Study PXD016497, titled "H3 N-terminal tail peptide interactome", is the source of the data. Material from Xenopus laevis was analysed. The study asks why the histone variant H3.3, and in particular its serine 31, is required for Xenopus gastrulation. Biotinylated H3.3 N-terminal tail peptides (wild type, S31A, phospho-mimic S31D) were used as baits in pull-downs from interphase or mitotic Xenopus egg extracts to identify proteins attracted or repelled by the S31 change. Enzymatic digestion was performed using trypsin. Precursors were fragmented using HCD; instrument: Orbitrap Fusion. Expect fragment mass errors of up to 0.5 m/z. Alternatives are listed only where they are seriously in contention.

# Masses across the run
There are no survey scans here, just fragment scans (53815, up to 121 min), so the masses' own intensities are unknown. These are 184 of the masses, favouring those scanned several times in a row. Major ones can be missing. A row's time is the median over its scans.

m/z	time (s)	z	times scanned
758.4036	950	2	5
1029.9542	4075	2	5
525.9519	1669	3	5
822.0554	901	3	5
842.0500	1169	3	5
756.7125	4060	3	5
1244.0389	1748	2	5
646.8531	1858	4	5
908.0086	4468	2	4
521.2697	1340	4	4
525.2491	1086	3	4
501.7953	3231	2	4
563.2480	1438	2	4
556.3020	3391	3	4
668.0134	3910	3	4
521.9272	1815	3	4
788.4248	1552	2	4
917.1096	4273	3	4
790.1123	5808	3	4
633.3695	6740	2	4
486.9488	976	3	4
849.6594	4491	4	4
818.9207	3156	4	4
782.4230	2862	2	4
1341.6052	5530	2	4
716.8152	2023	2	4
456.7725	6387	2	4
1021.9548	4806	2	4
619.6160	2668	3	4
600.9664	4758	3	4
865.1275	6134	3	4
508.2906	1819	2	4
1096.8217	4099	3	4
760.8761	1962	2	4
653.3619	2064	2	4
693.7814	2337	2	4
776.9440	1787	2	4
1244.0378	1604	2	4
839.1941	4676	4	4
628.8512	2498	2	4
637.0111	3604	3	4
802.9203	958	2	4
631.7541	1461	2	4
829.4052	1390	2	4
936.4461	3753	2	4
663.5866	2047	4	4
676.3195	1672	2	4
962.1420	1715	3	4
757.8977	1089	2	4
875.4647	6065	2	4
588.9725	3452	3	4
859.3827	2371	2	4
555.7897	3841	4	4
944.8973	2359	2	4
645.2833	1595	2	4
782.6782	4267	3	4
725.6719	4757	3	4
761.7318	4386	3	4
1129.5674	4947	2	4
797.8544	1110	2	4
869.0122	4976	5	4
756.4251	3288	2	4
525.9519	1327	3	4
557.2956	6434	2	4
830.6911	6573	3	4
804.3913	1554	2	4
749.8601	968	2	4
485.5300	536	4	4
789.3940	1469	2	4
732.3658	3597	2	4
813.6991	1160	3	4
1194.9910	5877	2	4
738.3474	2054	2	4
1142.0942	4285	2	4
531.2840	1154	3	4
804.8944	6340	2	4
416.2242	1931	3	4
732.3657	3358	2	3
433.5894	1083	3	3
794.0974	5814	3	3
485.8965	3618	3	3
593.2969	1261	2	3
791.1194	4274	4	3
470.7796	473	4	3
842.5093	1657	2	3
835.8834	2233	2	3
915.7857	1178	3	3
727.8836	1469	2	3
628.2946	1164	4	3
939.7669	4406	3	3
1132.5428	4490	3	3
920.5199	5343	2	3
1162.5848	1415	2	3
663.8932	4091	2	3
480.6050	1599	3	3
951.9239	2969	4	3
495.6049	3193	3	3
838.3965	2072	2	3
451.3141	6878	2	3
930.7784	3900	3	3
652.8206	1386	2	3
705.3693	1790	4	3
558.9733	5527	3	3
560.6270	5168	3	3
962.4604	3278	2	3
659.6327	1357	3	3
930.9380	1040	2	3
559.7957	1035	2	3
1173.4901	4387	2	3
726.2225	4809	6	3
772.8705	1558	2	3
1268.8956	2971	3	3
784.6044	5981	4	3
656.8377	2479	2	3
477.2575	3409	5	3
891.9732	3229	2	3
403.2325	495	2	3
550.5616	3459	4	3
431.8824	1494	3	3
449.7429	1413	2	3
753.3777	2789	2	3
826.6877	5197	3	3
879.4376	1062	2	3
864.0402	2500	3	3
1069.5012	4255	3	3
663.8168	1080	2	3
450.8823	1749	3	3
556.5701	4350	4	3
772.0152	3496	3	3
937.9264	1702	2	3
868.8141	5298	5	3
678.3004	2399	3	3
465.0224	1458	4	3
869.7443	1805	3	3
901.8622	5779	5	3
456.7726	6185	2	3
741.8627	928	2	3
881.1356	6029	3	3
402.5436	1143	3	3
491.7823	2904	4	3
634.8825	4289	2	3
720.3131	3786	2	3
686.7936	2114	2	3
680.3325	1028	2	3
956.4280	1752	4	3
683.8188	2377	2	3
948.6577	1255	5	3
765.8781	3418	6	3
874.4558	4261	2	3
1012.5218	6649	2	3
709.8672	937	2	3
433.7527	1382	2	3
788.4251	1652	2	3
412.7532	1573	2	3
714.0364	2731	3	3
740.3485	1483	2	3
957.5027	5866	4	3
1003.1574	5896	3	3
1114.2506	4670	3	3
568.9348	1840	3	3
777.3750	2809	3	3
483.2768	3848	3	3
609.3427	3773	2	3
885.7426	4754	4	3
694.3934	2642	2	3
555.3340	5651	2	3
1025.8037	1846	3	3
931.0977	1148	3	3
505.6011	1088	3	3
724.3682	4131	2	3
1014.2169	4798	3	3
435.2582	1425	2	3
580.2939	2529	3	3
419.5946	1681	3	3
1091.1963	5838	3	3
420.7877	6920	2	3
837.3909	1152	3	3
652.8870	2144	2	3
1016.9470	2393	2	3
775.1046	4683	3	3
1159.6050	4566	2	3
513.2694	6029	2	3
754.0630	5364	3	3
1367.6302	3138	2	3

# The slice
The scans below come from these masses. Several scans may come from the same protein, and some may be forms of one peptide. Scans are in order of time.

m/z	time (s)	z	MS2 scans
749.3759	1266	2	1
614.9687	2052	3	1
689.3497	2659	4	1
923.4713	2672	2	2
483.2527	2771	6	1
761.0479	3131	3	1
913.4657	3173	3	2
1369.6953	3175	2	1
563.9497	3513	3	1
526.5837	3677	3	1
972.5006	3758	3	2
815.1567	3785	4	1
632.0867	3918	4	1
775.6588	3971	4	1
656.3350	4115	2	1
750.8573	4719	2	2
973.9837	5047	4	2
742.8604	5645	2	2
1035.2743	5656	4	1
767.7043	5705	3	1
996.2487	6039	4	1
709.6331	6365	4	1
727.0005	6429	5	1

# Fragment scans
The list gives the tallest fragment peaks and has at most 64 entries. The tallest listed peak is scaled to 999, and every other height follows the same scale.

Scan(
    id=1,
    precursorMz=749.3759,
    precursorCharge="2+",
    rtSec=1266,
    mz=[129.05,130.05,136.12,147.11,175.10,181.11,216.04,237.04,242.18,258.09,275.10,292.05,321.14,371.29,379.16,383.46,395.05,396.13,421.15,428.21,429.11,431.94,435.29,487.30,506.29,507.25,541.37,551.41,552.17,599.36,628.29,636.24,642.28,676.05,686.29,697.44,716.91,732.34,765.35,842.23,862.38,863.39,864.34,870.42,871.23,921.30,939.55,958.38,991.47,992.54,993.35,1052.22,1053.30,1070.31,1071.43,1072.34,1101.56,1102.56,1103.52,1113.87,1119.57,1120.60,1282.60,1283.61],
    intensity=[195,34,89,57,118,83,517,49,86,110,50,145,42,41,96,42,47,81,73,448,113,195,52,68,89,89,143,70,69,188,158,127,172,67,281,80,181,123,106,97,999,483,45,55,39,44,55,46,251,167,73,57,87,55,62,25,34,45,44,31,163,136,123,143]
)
Match: SQYQEPHSLPGVR, high, 99%
Source protein: Propionyl-CoA carboxylase alpha chain, mitochondrial (pcca.L, A0A1L8HH71)
Peak identities:
m/z 175.10: y1
m/z 428.21: y4
m/z 541.37: y5
m/z 628.29: y6
m/z 765.35: y7
m/z 862.38: y8
m/z 431.94: y8^2
m/z 991.47: y9
m/z 1119.57: y10
m/z 1282.60: y11
m/z 642.28: y11^2
m/z 216.04: b2
m/z 379.16: b3
m/z 636.24: b5
m/z 870.42: b7
m/z 1070.31: b9
m/z 487.30: y9-18^2
m/z 1101.56: y10-18
m/z 1102.56: y10-17
m/z 136.12: imm Y
m/z 429.11: y4 iso1
m/z 863.39: y8 iso1
m/z 871.23: b7 iso1
m/z 992.54: y9 iso1
m/z 1120.60: y10 iso1

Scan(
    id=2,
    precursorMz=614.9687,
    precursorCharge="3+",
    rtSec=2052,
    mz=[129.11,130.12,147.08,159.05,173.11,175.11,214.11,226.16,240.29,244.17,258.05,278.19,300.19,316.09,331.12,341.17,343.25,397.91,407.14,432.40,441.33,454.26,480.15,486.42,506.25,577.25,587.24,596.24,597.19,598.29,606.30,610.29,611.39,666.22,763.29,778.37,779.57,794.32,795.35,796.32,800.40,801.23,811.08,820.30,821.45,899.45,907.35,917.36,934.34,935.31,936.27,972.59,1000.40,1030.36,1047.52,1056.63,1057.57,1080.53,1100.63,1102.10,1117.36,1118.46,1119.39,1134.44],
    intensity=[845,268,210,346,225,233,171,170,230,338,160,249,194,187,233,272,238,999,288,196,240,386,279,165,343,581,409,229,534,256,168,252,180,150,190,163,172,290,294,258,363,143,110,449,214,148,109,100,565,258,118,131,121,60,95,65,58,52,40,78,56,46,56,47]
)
Match: HKQTDVSINGWAVECR, high, 98%
Source protein: Propionyl-CoA carboxylase alpha chain, mitochondrial (pcca.L, A0A1L8HH71)
Peak identities:
m/z 175.11: y1
m/z 278.19: y2
m/z 407.14: y3
m/z 506.25: y4
m/z 577.25: y5
m/z 763.29: y6
m/z 820.30: y7
m/z 934.34: y8
m/z 1047.52: y9
m/z 1134.44: y10
m/z 610.29: b5
m/z 1080.53: b10
m/z 917.36: y8-17
m/z 1030.36: y9-17
m/z 778.37: b7-18
m/z 159.05: imm W
m/z 821.45: y7 iso1
m/z 935.31: y8 iso1

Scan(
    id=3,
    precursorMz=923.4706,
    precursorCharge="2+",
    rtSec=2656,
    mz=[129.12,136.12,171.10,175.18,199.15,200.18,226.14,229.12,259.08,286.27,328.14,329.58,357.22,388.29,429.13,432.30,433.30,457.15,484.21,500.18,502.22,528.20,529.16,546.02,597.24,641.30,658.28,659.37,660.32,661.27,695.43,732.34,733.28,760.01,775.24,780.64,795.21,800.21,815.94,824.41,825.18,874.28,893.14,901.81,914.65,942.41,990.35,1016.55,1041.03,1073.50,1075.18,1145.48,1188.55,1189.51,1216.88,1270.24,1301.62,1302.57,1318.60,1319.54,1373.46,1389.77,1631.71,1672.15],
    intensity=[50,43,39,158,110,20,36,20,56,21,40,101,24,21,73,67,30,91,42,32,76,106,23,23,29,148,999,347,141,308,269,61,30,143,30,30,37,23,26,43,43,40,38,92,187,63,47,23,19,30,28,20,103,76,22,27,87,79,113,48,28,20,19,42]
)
Match: VVEEAPSTFLDPETRR, high, 99%
Source protein: Propionyl-CoA carboxylase alpha chain, mitochondrial (pcca.L, A0A1L8HH71)
Peak identities:
m/z 175.18: y1
m/z 432.30: y3
m/z 658.28: y5
m/z 1318.60: y11
m/z 1389.77: y12
m/z 695.43: y12^2
m/z 760.01: y13^2
m/z 824.41: y14^2
m/z 199.15: b2
m/z 328.14: b3
m/z 457.15: b4
m/z 528.20: b5
m/z 1073.50: b10
m/z 1188.55: b11
m/z 641.30: y5-17
m/z 1016.55: y8-17
m/z 1301.62: y11-17
m/z 942.41: b9-18
m/z 171.10: a2
m/z 429.13: a4
m/z 500.18: a5
m/z 597.24: a6
m/z 914.65: prec-18^2
m/z 529.16: b5 iso1
m/z 659.37: y5 iso1
m/z 1189.51: b11 iso1
m/z 1302.57: y11-17 iso1
m/z 1319.54: y11 iso1

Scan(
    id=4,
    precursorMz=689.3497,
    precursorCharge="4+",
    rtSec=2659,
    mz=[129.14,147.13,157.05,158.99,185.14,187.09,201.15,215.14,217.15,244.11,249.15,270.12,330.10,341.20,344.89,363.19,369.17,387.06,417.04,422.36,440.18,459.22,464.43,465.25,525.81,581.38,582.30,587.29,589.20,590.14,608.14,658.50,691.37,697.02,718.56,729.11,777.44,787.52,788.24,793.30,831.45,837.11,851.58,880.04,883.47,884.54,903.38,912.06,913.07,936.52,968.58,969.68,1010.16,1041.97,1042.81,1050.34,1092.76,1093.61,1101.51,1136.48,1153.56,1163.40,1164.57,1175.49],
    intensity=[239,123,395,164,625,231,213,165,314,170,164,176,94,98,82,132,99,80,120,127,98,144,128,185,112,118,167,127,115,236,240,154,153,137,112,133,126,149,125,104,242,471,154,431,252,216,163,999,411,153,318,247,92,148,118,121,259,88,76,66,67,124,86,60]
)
Match: LAAESVTFIGPDTHAIHAM[Oxidation]GDKIESK, fairly high, 90%
Source protein: Propionyl-CoA carboxylase alpha chain, mitochondrial (pcca.L, A0A1L8HH71)
Peak identities:
m/z 147.13: y1
m/z 363.19: y3
m/z 658.50: y12^2
m/z 777.44: y14^2
m/z 883.47: y16^2
m/z 912.06: y17^2
m/z 968.58: y18^2
m/z 1041.97: y19^2
m/z 1092.76: y20^2
m/z 185.14: b2
m/z 217.15: y2-17
m/z 459.22: y4-17
m/z 157.05: a2

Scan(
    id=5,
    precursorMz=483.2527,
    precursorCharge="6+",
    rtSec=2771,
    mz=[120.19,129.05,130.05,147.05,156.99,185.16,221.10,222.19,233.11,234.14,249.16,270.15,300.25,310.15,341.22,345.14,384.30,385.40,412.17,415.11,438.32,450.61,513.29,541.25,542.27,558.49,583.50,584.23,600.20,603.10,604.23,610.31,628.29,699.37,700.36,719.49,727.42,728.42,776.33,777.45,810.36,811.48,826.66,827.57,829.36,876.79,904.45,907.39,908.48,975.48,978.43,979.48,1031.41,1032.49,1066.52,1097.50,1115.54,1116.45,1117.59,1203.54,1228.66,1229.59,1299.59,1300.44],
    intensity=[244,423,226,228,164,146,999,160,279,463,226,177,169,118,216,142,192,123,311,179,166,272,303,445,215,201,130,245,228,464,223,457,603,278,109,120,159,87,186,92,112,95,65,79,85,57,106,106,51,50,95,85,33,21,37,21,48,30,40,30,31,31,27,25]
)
Match: RLAAESVTFIGPDTHAIHAMGDKIESK, high, 99%
Source protein: Propionyl-CoA carboxylase alpha chain, mitochondrial (pcca.L, A0A1L8HH71)
Peak identities:
m/z 147.05: y1
m/z 234.14: y2
m/z 776.33: y7
m/z 907.39: y8
m/z 978.43: y9
m/z 1115.54: y10
m/z 558.49: y10^2
m/z 1228.66: y11
m/z 1299.59: y12
m/z 826.66: y15^2
m/z 584.23: y16^3
m/z 603.10: y17^3
m/z 270.15: b2
m/z 341.22: b3
m/z 412.17: b4
m/z 541.25: b5
m/z 628.29: b6
m/z 727.42: b7
m/z 975.48: b9
m/z 345.14: y3-18
m/z 1097.50: y10-18
m/z 610.31: b6-18
m/z 810.36: b8-18
m/z 699.37: a7
m/z 1117.59: a11
m/z 129.05: a1 or y1-18
m/z 513.29: y14^3 or a5
m/z 542.27: b5 iso1
m/z 728.42: b7 iso1
m/z 777.45: y7 iso1
m/z 908.48: y8 iso1
m/z 1116.45: y10 iso1
m/z 1300.44: y12 iso1

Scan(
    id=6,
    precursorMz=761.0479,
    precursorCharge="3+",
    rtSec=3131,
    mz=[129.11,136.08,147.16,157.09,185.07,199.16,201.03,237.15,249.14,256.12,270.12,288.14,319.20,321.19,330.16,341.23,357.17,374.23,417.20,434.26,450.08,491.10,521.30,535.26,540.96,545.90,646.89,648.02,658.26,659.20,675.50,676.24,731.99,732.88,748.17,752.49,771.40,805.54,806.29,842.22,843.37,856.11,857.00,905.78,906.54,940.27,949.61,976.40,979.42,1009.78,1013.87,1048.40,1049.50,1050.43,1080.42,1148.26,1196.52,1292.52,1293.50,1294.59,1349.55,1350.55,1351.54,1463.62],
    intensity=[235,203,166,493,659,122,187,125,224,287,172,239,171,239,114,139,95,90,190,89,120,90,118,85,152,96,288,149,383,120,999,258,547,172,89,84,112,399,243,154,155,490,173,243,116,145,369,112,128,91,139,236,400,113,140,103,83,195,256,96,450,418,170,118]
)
Relative to scan 4, the neutral mass is about 473.25 Da lighter. Recurring here: scan 4's b2 and y1. Moved by the same mass, divided by the ion's charge: scan 4's y14^2 to 540.96 (y10^2 here), y16^2 to 646.89 (y12^2 here), y17^2 to 675.50 (y13^2 here), y18^2 to 731.99 (y14^2 here), y19^2 to 805.54 (y15^2 here).
Match: LAAESVTFIGPDTHAIHAMGDK, high, 99%
Source protein: Propionyl-CoA carboxylase alpha chain, mitochondrial (pcca.L, A0A1L8HH71)
Peak identities:
m/z 147.16: y1
m/z 319.20: y3
m/z 450.08: y4
m/z 521.30: y5
m/z 658.26: y6
m/z 771.40: y7
m/z 979.42: y9
m/z 1080.42: y10
m/z 540.96: y10^2
m/z 1292.52: y12
m/z 646.89: y12^2
m/z 1349.55: y13
m/z 675.50: y13^2
m/z 731.99: y14^2
m/z 805.54: y15^2
m/z 856.11: y16^2
m/z 905.78: y17^2
m/z 1013.87: y19^2
m/z 676.24: y19^3
m/z 1049.50: y20^2
m/z 185.07: b2
m/z 256.12: b3
m/z 157.09: a2
m/z 357.17: a4
m/z 659.20: y6 iso1
m/z 1350.55: y13 iso1

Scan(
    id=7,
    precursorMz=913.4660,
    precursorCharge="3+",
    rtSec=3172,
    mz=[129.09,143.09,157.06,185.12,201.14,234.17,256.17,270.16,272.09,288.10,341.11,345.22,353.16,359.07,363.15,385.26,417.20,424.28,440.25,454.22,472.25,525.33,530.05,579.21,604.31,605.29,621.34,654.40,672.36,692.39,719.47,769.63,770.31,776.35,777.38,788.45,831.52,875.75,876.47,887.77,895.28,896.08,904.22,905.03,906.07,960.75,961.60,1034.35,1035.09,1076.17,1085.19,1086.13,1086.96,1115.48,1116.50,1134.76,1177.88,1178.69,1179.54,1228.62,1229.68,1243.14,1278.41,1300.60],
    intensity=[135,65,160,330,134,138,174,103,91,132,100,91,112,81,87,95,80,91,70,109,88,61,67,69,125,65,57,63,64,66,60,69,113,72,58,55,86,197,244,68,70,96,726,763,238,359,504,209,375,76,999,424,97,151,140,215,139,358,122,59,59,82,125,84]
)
Compared with scan 4, the neutral mass is about 15.99 Da lighter. Shared peaks include that scan's b2 and y3. Shifted by that mass, divided by the ion's charge: scan 4's y14^2 to 769.63, y17^2 to 904.22, y18^2 to 960.75, y19^2 to 1034.35.
Match: LAAESVTFIGPDTHAIHAMGDKIESK, high, 99%
Source protein: Propionyl-CoA carboxylase alpha chain, mitochondrial (pcca.L, A0A1L8HH71)
Peak identities:
m/z 234.17: y2
m/z 363.15: y3
m/z 604.31: y5
m/z 776.35: y7
m/z 1115.48: y10
m/z 1228.62: y11
m/z 769.63: y14^2
m/z 904.22: y17^2
m/z 960.75: y18^2
m/z 1034.35: y19^2
m/z 1177.88: y22^2
m/z 185.12: b2
m/z 256.17: b3
m/z 385.26: b4
m/z 472.25: b5
m/z 672.36: b7
m/z 129.09: y1-18
m/z 345.22: y3-18
m/z 654.40: b7-18
m/z 157.06: a2
m/z 454.22: b5-18 or y8^2
m/z 875.75: y16^2 or y25^3
m/z 605.29: y5 iso1

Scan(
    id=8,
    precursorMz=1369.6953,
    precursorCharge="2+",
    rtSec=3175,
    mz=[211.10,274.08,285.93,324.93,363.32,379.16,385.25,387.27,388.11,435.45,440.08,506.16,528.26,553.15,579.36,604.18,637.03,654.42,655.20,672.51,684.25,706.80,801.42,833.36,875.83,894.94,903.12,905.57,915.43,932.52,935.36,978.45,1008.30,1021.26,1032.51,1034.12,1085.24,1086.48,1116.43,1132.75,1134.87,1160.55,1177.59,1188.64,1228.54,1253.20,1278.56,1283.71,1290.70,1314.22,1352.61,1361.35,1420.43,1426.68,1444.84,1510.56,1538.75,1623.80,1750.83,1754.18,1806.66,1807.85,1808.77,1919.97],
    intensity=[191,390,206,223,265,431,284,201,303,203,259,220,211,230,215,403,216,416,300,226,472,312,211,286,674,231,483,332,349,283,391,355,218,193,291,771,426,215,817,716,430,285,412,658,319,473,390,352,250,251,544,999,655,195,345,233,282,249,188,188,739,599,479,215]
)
The same neutral mass as scan 7, at another charge and at about the same time. Recurring here: that scan's b4, b7, y3, y5, y11, y19^2 and y22^2.
Match: LAAESVTFIGPDTHAIHAMGDKIESK, fairly high, 90%
Source protein: Propionyl-CoA carboxylase alpha chain, mitochondrial (pcca.L, A0A1L8HH71)
Peak identities:
m/z 363.32: y3
m/z 604.18: y5
m/z 978.45: y9
m/z 1228.54: y11
m/z 875.83: y16^2
m/z 1806.66: y17
m/z 1919.97: y18
m/z 1034.12: y19^2
m/z 1177.59: y22^2
m/z 385.25: b4
m/z 672.51: b7
m/z 932.52: b9
m/z 1510.56: b15
m/z 1623.80: b16
m/z 1188.64: b23^2
m/z 1253.20: b24^2
m/z 894.94: y17-18^2
m/z 553.15: b6-18
m/z 801.42: b8-18
m/z 1361.35: prec-17^2
m/z 1807.85: y17 iso1

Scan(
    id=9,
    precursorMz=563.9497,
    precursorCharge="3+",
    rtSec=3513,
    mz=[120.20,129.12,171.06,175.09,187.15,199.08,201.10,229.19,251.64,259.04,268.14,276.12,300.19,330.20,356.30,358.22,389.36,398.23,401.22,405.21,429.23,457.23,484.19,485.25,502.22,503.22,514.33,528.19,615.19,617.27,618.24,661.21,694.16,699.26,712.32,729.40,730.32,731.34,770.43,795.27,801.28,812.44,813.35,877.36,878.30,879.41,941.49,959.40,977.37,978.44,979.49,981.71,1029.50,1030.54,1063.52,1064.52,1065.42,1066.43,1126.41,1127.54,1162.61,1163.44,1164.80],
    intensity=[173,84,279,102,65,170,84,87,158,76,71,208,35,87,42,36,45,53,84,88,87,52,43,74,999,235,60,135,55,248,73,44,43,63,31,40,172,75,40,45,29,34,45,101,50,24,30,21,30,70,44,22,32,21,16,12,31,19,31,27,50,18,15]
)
Compared with scan 3, this peptide measures about 156.10 Da lighter. The peaks in common include scan 3's b2, b4, b5 and y1. Moved by the same mass: scan 3's y3 to 276.12 (y2 here), y5 to 502.22 (y4 here), y11 to 1162.61 (y10 here).
Match: VVEEAPSTFLDPETR, high, 99%
Source protein: Propionyl-CoA carboxylase alpha chain, mitochondrial (pcca.L, A0A1L8HH71)
Peak identities:
m/z 175.09: y1
m/z 276.12: y2
m/z 405.21: y3
m/z 502.22: y4
m/z 251.64: y4^2
m/z 617.27: y5
m/z 730.32: y6
m/z 877.36: y7
m/z 978.44: y8
m/z 1065.42: y9
m/z 1162.61: y10
m/z 199.08: b2
m/z 457.23: b4
m/z 229.19: b4^2
m/z 528.19: b5
m/z 813.35: b8
m/z 484.19: y4-18
m/z 485.25: y4-17
m/z 398.23: b8-18^2
m/z 171.06: a2
m/z 300.19: a3
m/z 429.23: a4
m/z 120.20: imm F
m/z 503.22: y4 iso1
m/z 618.24: y5 iso1
m/z 731.34: y6 iso1
m/z 878.30: y7 iso1
m/z 979.49: y8 iso1
m/z 1066.43: y9 iso1
m/z 1163.44: y10 iso1

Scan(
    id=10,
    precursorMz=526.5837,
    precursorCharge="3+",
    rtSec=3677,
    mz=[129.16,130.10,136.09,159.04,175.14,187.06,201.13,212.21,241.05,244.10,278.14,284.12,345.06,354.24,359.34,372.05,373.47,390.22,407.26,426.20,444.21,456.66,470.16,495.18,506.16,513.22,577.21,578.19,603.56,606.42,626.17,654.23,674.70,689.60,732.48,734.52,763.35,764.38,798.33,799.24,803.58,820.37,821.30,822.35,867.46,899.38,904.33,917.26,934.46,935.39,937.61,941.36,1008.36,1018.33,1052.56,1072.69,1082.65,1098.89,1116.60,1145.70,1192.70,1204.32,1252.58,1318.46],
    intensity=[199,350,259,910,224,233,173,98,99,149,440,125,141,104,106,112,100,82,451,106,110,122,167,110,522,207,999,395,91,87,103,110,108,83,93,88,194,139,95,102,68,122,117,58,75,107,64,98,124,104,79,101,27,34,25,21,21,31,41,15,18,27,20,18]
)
Against scan 2, this peptide measures about 265.15 Da lighter. Recurring here: scan 2's y1, y2, y3, y4, y5, y6, y7 and y8. Shifted by that mass: that scan's b5 to 345.06 (b3 here).
Match: QTDVSINGWAVECR, high, 99%
Source protein: Propionyl-CoA carboxylase alpha chain, mitochondrial (pcca.L, A0A1L8HH71)
Peak identities:
m/z 175.14: y1
m/z 278.14: y2
m/z 407.26: y3
m/z 506.16: y4
m/z 577.21: y5
m/z 763.35: y6
m/z 820.37: y7
m/z 934.46: y8
m/z 674.70: y12^2
m/z 345.06: b3
m/z 444.21: b4
m/z 1072.69: b10
m/z 390.22: y3-17
m/z 1116.60: y10-18
m/z 426.20: b4-18
m/z 513.22: b5-18
m/z 798.33: b8-17
m/z 159.04: imm W
m/z 578.19: y5 iso1

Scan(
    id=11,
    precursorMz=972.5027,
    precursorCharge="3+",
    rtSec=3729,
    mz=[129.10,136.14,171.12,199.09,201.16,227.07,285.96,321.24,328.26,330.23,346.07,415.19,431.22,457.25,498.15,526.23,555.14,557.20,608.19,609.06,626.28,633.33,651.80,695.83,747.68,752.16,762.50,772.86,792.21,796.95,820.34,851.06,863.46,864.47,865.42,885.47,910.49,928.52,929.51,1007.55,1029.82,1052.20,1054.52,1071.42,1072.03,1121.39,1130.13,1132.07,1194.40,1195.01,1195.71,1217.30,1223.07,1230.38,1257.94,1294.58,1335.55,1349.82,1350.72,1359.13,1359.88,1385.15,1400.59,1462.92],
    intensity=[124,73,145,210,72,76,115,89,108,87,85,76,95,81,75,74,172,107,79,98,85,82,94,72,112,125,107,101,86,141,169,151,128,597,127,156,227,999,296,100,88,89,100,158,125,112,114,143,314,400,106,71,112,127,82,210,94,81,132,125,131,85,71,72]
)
Relative to scan 3, the neutral mass is about 1069.56 Da heavier. Recurring here: scan 3's b2, b3 and b4. Shifted by that mass, divided by the ion's charge: scan 3's y12^2 to 1230.38 (y23^2 here), y13^2 to 1294.58 (y24^2 here), y14^2 to 1359.13 (y25^2 here).
Match: VVEEAPSTFLDPETRRAMGEQAVALAK, fairly high, 90%
Source protein: Propionyl-CoA carboxylase alpha chain, mitochondrial (pcca.L, A0A1L8HH71)
Peak identities:
m/z 415.19: y8^2
m/z 1400.59: y13
m/z 864.47: y16^2
m/z 1052.20: y19^2
m/z 1195.01: y22^2
m/z 796.95: y22^3
m/z 1230.38: y23^2
m/z 1294.58: y24^2
m/z 1359.13: y25^2
m/z 199.09: b2
m/z 328.26: b3
m/z 457.25: b4
m/z 1257.94: b23^2
m/z 1349.82: b25^2
m/z 1385.15: b26^2
m/z 129.10: y1-18
m/z 201.16: y2-17
m/z 695.83: y19-18^3
m/z 171.12: a2

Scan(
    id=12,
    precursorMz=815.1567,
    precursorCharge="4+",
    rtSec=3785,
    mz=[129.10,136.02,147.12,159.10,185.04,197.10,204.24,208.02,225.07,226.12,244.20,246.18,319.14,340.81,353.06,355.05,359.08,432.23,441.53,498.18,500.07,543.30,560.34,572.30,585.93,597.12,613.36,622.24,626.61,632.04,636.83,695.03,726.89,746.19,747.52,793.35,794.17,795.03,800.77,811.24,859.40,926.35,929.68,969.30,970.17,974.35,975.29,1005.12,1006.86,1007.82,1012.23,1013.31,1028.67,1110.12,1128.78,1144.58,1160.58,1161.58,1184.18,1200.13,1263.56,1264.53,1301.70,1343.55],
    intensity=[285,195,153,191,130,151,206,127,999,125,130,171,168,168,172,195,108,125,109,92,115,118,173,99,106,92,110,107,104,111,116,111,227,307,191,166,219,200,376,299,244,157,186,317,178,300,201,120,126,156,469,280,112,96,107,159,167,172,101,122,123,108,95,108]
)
Match: SHQFLSN[Deamidated]TRVPIAKNDANCWDLSVQLDGK, very low, 35%; or SHQFLSNTRVPIAKN[Deamidated]DANCWDLSVQLDGK, very low, 25%; or SHQFLSNTRVPIAKNDAN[Deamidated]CWDLSVQLDGK, very low, 20%; or another sequence or form, very low, 20%
Localization is not certain.
Source protein: Propionyl-CoA carboxylase alpha chain, mitochondrial (pcca.L, A0A1L8HH71)
Peak identities (top candidate):
m/z 147.12: y1
m/z 204.24: y2
m/z 319.14: y3
m/z 432.23: y4
m/z 560.34: y5
m/z 746.19: y7
m/z 859.40: y8
m/z 974.35: y9
m/z 1160.58: y10
m/z 1263.56: y11
m/z 969.30: y26^3
m/z 1012.23: y27^3
m/z 225.07: b2
m/z 353.06: b3
m/z 500.07: b4
m/z 613.36: b5
m/z 726.89: b13^2
m/z 1200.13: b21^2
m/z 800.77: b21^3
m/z 129.10: y1-18
m/z 543.30: y5-17
m/z 197.10: a2
m/z 159.10: imm W
m/z 975.29: y9 iso1
m/z 1264.53: y11 iso1

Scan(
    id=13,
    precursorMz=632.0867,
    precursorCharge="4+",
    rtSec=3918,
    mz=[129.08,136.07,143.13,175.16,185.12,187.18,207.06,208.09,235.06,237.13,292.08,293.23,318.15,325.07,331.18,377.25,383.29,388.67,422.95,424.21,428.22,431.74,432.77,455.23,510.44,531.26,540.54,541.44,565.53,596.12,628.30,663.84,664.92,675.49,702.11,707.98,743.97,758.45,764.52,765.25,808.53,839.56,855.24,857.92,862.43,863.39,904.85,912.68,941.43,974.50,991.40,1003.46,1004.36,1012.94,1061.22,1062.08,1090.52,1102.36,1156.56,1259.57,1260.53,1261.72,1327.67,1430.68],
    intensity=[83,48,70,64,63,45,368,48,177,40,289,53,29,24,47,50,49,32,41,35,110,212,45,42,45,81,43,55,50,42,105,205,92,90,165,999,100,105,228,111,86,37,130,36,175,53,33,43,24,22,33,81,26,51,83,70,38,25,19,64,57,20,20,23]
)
Relative to scan 1, this peptide measures about 1027.58 Da heavier. The peaks in common include that scan's y1, y4, y5, y6, y7, y8, y8^2 and y9.
Match: SFGLPSIGRLSQYQEPHSLPGVR, high, 99%
Source protein: Propionyl-CoA carboxylase alpha chain, mitochondrial (pcca.L, A0A1L8HH71)
Peak identities:
m/z 175.16: y1
m/z 331.18: y3
m/z 428.22: y4
m/z 541.44: y5
m/z 628.30: y6
m/z 765.25: y7
m/z 383.29: y7^2
m/z 862.43: y8
m/z 431.74: y8^2
m/z 991.40: y9
m/z 912.68: y16^2
m/z 1012.94: y18^2
m/z 675.49: y18^3
m/z 1061.22: y19^2
m/z 707.98: y19^3
m/z 764.52: y21^3
m/z 235.06: b2
m/z 292.08: b3
m/z 974.50: y9-17
m/z 1003.46: y18-18^2
m/z 207.06: a2
m/z 136.07: imm Y
m/z 863.39: y8 iso1

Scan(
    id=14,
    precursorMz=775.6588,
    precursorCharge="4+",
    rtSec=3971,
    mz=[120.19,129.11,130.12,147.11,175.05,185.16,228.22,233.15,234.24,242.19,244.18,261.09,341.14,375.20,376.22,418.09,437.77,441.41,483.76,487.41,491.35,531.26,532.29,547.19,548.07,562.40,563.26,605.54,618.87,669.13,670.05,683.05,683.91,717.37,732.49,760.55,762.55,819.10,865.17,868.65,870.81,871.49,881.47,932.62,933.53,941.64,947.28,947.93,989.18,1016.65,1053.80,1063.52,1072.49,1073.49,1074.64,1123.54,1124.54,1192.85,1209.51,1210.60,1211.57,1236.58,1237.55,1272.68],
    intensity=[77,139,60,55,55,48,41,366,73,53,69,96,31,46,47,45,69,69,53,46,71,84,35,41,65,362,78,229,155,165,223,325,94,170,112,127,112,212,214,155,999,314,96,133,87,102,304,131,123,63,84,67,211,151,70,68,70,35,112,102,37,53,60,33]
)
Match: FIDDPRHIEIQVLADKHGNALWLNER, high, 99%
Source protein: Propionyl-CoA carboxylase alpha chain, mitochondrial (pcca.L, A0A1L8HH71)
Peak identities:
m/z 175.05: y1
m/z 418.09: y3
m/z 531.26: y4
m/z 717.37: y5
m/z 1072.49: y9
m/z 1209.51: y10
m/z 605.54: y10^2
m/z 762.55: y13^2
m/z 819.10: y14^2
m/z 868.65: y15^2
m/z 932.62: y16^2
m/z 989.18: y17^2
m/z 1053.80: y18^2
m/z 870.81: y22^3
m/z 947.28: y24^3
m/z 261.09: b2
m/z 376.22: b3
m/z 491.35: b4
m/z 881.47: b7
m/z 441.41: b7^2
m/z 1123.54: b9
m/z 562.40: b9^2
m/z 1236.58: b10
m/z 618.87: b10^2
m/z 683.05: b11^2
m/z 732.49: b12^2
m/z 233.15: a2
m/z 532.29: y4 iso1
m/z 1073.49: y9 iso1
m/z 1210.60: y10 iso1

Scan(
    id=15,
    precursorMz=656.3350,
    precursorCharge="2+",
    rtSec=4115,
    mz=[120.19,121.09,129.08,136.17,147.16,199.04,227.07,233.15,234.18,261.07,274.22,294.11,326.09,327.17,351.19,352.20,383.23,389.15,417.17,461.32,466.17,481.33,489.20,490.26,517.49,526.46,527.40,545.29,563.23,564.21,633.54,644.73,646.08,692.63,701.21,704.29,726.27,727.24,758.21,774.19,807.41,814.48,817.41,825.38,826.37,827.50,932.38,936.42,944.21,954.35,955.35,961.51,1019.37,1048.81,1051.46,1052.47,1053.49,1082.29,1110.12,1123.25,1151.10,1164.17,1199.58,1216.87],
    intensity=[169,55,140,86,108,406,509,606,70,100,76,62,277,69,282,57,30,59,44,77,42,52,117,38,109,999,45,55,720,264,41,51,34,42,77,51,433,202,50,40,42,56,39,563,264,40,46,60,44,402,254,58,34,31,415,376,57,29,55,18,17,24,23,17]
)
Match: FLPEVYPDGFK, high, 99%
Source protein: Propionyl-CoA carboxylase alpha chain, mitochondrial (pcca.L, A0A1L8HH71)
Peak identities:
m/z 147.16: y1
m/z 294.11: y2
m/z 351.19: y3
m/z 466.17: y4
m/z 563.23: y5
m/z 726.27: y6
m/z 825.38: y7
m/z 954.35: y8
m/z 1051.46: y9
m/z 526.46: y9^2
m/z 261.07: b2
m/z 961.51: b8
m/z 129.08: y1-18
m/z 545.29: y5-18
m/z 807.41: y7-18
m/z 936.42: y8-18
m/z 517.49: y9-18^2
m/z 233.15: a2
m/z 136.17: imm Y
m/z 352.20: y3 iso1
m/z 564.21: y5 iso1
m/z 727.24: y6 iso1
m/z 826.37: y7 iso1
m/z 955.35: y8 iso1

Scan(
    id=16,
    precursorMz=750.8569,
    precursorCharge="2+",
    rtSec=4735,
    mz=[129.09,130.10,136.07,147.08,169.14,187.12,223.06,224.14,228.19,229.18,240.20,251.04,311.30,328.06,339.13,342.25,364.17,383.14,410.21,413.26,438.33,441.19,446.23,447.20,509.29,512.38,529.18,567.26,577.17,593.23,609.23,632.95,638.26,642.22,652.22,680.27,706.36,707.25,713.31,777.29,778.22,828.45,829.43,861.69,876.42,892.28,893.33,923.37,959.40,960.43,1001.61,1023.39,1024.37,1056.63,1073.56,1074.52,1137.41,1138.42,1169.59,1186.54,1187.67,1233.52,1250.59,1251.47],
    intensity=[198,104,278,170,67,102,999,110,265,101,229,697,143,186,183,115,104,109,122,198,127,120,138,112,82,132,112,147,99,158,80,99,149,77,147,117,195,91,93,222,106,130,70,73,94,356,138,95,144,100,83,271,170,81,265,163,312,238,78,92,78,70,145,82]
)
Match: SYLNMDAIM[Oxidation]DAIK, high, 99%
Source protein: Propionyl-CoA carboxylase alpha chain, mitochondrial (pcca.L, A0A1L8HH71)
Peak identities:
m/z 147.08: y1
m/z 446.23: y4
m/z 593.23: y5
m/z 706.36: y6
m/z 892.28: y8
m/z 1023.39: y9
m/z 512.38: y9^2
m/z 1137.41: y10
m/z 1250.59: y11
m/z 251.04: b2
m/z 364.17: b3
m/z 609.23: b5
m/z 129.09: y1-18
m/z 1233.52: y11-17
m/z 223.06: a2
m/z 777.29: y7 or b7-18
m/z 136.07: imm Y
m/z 893.33: y8 iso1
m/z 1024.37: y9 iso1
m/z 1138.42: y10 iso1
m/z 1251.47: y11 iso1

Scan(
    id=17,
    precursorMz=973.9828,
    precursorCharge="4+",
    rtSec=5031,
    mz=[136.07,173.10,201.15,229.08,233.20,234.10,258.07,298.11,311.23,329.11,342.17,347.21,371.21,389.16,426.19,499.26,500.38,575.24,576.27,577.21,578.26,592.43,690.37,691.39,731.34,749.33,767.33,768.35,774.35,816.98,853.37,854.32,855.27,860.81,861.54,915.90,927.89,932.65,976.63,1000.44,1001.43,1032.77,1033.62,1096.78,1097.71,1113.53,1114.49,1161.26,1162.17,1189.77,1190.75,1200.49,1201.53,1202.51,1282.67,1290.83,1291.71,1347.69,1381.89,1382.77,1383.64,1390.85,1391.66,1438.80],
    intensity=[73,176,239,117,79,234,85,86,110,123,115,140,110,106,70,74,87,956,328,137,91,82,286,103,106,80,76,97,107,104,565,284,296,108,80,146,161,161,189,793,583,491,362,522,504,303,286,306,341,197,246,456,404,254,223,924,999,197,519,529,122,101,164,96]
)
Match: LSQYQEPHSLPGVRVDSGIQEGSDISIFYDPMISK, high, 99%
Source protein: Propionyl-CoA carboxylase alpha chain, mitochondrial (pcca.L, A0A1L8HH71)
Peak identities:
m/z 234.10: y2
m/z 347.21: y3
m/z 575.24: y5
m/z 690.37: y6
m/z 853.37: y7
m/z 1000.44: y8
m/z 1113.53: y9
m/z 1200.49: y10
m/z 201.15: b2
m/z 329.11: b3
m/z 749.33: b6
m/z 592.43: b10^2
m/z 1032.77: b19^2
m/z 1096.78: b20^2
m/z 1161.26: b21^2
m/z 1189.77: b22^2
m/z 1290.83: b24^2
m/z 860.81: b24^3
m/z 1390.85: b26^2
m/z 173.10: a2
m/z 731.34: b6-18 or b20^3
m/z 136.07: imm Y
m/z 576.27: y5 iso1
m/z 691.39: y6 iso1
m/z 854.32: y7 iso1
m/z 1001.43: y8 iso1
m/z 1201.53: y10 iso1

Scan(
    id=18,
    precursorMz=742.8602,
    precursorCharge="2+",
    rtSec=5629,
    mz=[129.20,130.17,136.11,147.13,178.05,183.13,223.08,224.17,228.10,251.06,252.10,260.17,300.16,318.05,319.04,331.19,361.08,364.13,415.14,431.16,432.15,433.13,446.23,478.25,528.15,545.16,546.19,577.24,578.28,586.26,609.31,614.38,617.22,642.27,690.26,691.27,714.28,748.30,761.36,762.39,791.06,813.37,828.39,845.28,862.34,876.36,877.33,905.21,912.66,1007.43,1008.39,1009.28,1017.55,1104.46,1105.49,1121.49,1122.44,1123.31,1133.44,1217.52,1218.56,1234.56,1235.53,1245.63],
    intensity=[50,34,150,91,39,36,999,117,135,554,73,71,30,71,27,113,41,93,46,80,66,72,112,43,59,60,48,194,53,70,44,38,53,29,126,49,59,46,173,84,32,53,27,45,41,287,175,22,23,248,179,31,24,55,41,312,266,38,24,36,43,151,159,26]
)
Compared with scan 16, the neutral mass is about 15.99 Da lighter. Recurring here: that scan's b2, b3, b5, y1 and y4. Moved by the same mass: scan 16's y5 to 577.24, y6 to 690.26, y8 to 876.36, y9 to 1007.43, y10 to 1121.49.
Match: SYLNMDAIMDAIK, high, 99%
Source protein: Propionyl-CoA carboxylase alpha chain, mitochondrial (pcca.L, A0A1L8HH71)
Peak identities:
m/z 147.13: y1
m/z 260.17: y2
m/z 331.19: y3
m/z 446.23: y4
m/z 577.24: y5
m/z 690.26: y6
m/z 761.36: y7
m/z 876.36: y8
m/z 1007.43: y9
m/z 1121.49: y10
m/z 1234.56: y11
m/z 251.06: b2
m/z 364.13: b3
m/z 478.25: b4
m/z 609.31: b5
m/z 1104.46: y10-17
m/z 1217.52: y11-17
m/z 223.08: a2
m/z 136.11: imm Y
m/z 578.28: y5 iso1
m/z 691.27: y6 iso1
m/z 762.39: y7 iso1
m/z 877.33: y8 iso1
m/z 1008.39: y9 iso1
m/z 1105.49: y10-17 iso1
m/z 1122.44: y10 iso1

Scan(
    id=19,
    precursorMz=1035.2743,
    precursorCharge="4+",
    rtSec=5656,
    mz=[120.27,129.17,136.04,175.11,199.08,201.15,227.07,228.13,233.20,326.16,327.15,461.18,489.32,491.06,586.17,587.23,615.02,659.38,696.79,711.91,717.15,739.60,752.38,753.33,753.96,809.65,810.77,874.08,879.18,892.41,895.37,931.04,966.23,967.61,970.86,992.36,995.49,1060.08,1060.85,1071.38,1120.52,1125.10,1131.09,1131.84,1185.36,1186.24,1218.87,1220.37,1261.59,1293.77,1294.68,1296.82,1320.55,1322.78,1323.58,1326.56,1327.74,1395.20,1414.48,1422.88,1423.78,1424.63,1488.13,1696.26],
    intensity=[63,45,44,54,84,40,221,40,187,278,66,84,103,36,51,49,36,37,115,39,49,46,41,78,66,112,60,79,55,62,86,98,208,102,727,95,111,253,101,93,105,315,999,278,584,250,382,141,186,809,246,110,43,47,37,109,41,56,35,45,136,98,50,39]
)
Match: FLPEVYPDGFKGHTLSCEEQNELIGSAASIYVALQRR, fairly high, 90%
Source protein: Propionyl-CoA carboxylase alpha chain, mitochondrial (pcca.L, A0A1L8HH71)
Peak identities:
m/z 175.11: y1
m/z 696.79: y13^2
m/z 809.65: y15^2
m/z 874.08: y16^2
m/z 931.04: y17^2
m/z 995.49: y18^2
m/z 1218.87: y22^2
m/z 1326.56: y24^2
m/z 1395.20: y25^2
m/z 1185.36: y32^3
m/z 586.17: b5
m/z 1293.77: b11
m/z 895.37: b16^2
m/z 233.20: a2
m/z 136.04: imm Y
m/z 1294.68: b11 iso1

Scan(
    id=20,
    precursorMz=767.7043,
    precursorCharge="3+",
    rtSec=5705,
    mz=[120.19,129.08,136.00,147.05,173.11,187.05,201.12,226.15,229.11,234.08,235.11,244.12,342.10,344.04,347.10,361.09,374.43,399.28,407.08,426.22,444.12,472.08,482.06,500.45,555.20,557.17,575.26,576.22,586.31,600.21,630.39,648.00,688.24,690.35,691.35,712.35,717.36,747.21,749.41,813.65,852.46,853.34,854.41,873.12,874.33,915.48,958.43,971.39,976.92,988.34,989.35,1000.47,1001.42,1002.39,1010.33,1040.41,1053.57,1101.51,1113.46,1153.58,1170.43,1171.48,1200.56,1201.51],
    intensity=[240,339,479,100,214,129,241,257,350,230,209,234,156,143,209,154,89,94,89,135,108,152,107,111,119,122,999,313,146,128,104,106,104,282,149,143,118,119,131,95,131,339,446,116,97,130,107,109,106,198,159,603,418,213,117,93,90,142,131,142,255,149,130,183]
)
Compared with scan 17, this peptide measures about 1591.81 Da lighter. The peaks in common include scan 17's y2, y3, y5, y6, y7, y8, y9 and y10.
Match: VDSGIQEGSDISIFYDPMISK, high, 99%
Source protein: Propionyl-CoA carboxylase alpha chain, mitochondrial (pcca.L, A0A1L8HH71)
Peak identities:
m/z 147.05: y1
m/z 234.08: y2
m/z 347.10: y3
m/z 575.26: y5
m/z 690.35: y6
m/z 853.34: y7
m/z 1000.47: y8
m/z 1113.46: y9
m/z 1200.56: y10
m/z 915.48: y16^2
m/z 472.08: b5
m/z 600.21: b6
m/z 988.34: b10
m/z 129.08: y1-18
m/z 749.41: y13-18^2
m/z 1170.43: b12-18
m/z 187.05: a2
m/z 557.17: y5-18 or y9^2
m/z 1101.51: b11 or y20^2
m/z 136.00: imm Y
m/z 576.22: y5 iso1
m/z 691.35: y6 iso1
m/z 989.35: b10 iso1
m/z 1001.42: y8 iso1
m/z 1171.48: b12-18 iso1

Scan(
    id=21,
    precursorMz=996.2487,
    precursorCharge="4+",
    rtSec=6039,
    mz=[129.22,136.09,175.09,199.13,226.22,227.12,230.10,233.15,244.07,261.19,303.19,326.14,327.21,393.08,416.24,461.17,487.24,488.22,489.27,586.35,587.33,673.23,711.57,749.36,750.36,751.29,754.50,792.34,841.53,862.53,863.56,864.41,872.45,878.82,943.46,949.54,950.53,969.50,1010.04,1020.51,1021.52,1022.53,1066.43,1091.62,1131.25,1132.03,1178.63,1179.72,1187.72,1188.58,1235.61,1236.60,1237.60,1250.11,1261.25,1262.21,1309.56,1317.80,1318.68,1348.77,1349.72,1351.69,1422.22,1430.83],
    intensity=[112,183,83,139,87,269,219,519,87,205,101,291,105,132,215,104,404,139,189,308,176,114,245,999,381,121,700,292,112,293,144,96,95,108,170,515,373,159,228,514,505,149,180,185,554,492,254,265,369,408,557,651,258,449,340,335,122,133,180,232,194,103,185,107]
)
Match: FLPEVYPDGFKGHTLSCEEQNELIGSAASIYVALQR, fairly high, 90%
Source protein: Propionyl-CoA carboxylase alpha chain, mitochondrial (pcca.L, A0A1L8HH71)
Peak identities:
m/z 175.09: y1
m/z 303.19: y2
m/z 416.24: y3
m/z 862.53: y7
m/z 949.54: y8
m/z 1020.51: y9
m/z 1091.62: y10
m/z 1178.63: y11
m/z 1235.61: y12
m/z 1348.77: y13
m/z 261.19: b2
m/z 1261.25: b22^2
m/z 1317.80: b23^2
m/z 943.46: b8-18
m/z 1066.43: b19-18^2
m/z 1187.72: b21-18^2
m/z 233.15: a2
m/z 487.24: y4 or b4
m/z 586.35: y5 or b5
m/z 749.36: y6 or b6
m/z 136.09: imm Y
m/z 863.56: y7 iso1
m/z 950.53: y8 iso1
m/z 1349.72: y13 iso1

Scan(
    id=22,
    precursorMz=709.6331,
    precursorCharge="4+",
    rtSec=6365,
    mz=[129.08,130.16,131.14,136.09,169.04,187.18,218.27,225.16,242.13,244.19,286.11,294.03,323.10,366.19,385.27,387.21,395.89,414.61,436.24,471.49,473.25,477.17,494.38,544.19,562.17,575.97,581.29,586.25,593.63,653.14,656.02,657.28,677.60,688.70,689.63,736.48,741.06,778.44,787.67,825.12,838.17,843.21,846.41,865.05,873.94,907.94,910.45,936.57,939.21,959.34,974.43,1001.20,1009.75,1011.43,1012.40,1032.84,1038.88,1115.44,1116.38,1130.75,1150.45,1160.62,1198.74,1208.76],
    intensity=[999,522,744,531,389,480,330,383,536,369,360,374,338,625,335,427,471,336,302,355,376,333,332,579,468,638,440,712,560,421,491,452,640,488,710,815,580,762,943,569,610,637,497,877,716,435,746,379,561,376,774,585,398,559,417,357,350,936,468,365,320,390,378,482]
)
Match: LQVEHPITECITGLDLVQEMIRVAK, high, 99%
Source protein: Propionyl-CoA carboxylase alpha chain, mitochondrial (pcca.L, A0A1L8HH71)
Peak identities:
m/z 218.27: y2
m/z 473.25: y4
m/z 586.25: y5
m/z 846.41: y7
m/z 974.43: y8
m/z 736.48: y13^2
m/z 959.34: y17^2
m/z 1115.44: y20^2
m/z 242.13: b2
m/z 1150.45: b10

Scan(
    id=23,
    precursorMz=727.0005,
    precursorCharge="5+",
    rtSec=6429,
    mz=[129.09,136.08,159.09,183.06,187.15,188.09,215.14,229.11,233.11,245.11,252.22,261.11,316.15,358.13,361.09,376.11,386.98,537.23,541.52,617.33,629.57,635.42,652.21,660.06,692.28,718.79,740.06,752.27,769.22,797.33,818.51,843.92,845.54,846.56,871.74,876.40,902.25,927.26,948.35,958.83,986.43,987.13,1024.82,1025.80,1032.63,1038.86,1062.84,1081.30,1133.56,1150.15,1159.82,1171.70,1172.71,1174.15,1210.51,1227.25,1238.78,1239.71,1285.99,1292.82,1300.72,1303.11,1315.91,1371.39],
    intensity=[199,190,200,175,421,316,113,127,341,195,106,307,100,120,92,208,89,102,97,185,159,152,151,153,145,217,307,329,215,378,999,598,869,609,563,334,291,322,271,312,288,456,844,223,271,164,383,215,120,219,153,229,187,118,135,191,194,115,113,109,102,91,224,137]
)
Match: MEDALDNYVIRGVTHNIPLLREIITHPLFIK, high, 98%
Source protein: Propionyl-CoA carboxylase alpha chain, mitochondrial (pcca.L, A0A1L8HH71)
Peak identities:
m/z 617.33: y5
m/z 541.52: y9^2
m/z 797.33: y13^2
m/z 845.54: y14^2
m/z 902.25: y15^2
m/z 958.83: y16^2
m/z 752.27: y19^3
m/z 948.35: y24^3
m/z 986.43: y25^3
m/z 1024.82: y26^3
m/z 261.11: b2
m/z 376.11: b3
m/z 1133.56: b20^2
m/z 129.09: y1-18
m/z 358.13: b3-18
m/z 233.11: a2
m/z 136.08: imm Y

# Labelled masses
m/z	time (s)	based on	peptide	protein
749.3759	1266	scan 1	SQYQEPHSLPGVR	pcca.L
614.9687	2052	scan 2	HKQTDVSINGWAVECR	pcca.L
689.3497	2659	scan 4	LAAESVTFIGPDTHAIHAM[Oxidation]GDKIESK	pcca.L
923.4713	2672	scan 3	VVEEAPSTFLDPETRR	pcca.L
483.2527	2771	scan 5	RLAAESVTFIGPDTHAIHAMGDKIESK	pcca.L
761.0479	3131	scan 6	LAAESVTFIGPDTHAIHAMGDK	pcca.L
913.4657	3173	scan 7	LAAESVTFIGPDTHAIHAMGDKIESK	pcca.L
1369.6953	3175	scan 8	LAAESVTFIGPDTHAIHAMGDKIESK	pcca.L
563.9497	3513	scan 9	VVEEAPSTFLDPETR	pcca.L
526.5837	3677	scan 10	QTDVSINGWAVECR	pcca.L
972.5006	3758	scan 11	VVEEAPSTFLDPETRRAMGEQAVALAK	pcca.L
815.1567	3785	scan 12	SHQFLSN[Deamidated]TRVPIAKNDANCWDLSVQLDGK (site uncertain)	pcca.L
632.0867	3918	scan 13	SFGLPSIGRLSQYQEPHSLPGVR	pcca.L
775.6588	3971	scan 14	FIDDPRHIEIQVLADKHGNALWLNER	pcca.L
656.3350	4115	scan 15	FLPEVYPDGFK	pcca.L
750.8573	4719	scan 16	SYLNMDAIM[Oxidation]DAIK	pcca.L
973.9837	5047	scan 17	LSQYQEPHSLPGVRVDSGIQEGSDISIFYDPMISK	pcca.L
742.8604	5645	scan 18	SYLNMDAIMDAIK	pcca.L
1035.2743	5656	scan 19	FLPEVYPDGFKGHTLSCEEQNELIGSAASIYVALQRR	pcca.L
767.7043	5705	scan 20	VDSGIQEGSDISIFYDPMISK	pcca.L
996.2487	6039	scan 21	FLPEVYPDGFKGHTLSCEEQNELIGSAASIYVALQR	pcca.L
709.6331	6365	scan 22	LQVEHPITECITGLDLVQEMIRVAK	pcca.L
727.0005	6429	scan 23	MEDALDNYVIRGVTHNIPLLREIITHPLFIK	pcca.L

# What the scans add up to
- Scans 1, 2, 3, 4, 5, 6, 7, 8, 9, 10, 11, 12, 13, 14, 15, 16, 17, 18, 19, 20, 21, 22 and 23: 20 peptides of Propionyl-CoA carboxylase alpha chain, mitochondrial (pcca.L, A0A1L8HH71). These scans cover residues 116-128, 151-177, 259-284, 295-321, 350-374, 380-395, 404-447, 462-492 and 499-564 of its 724 residues.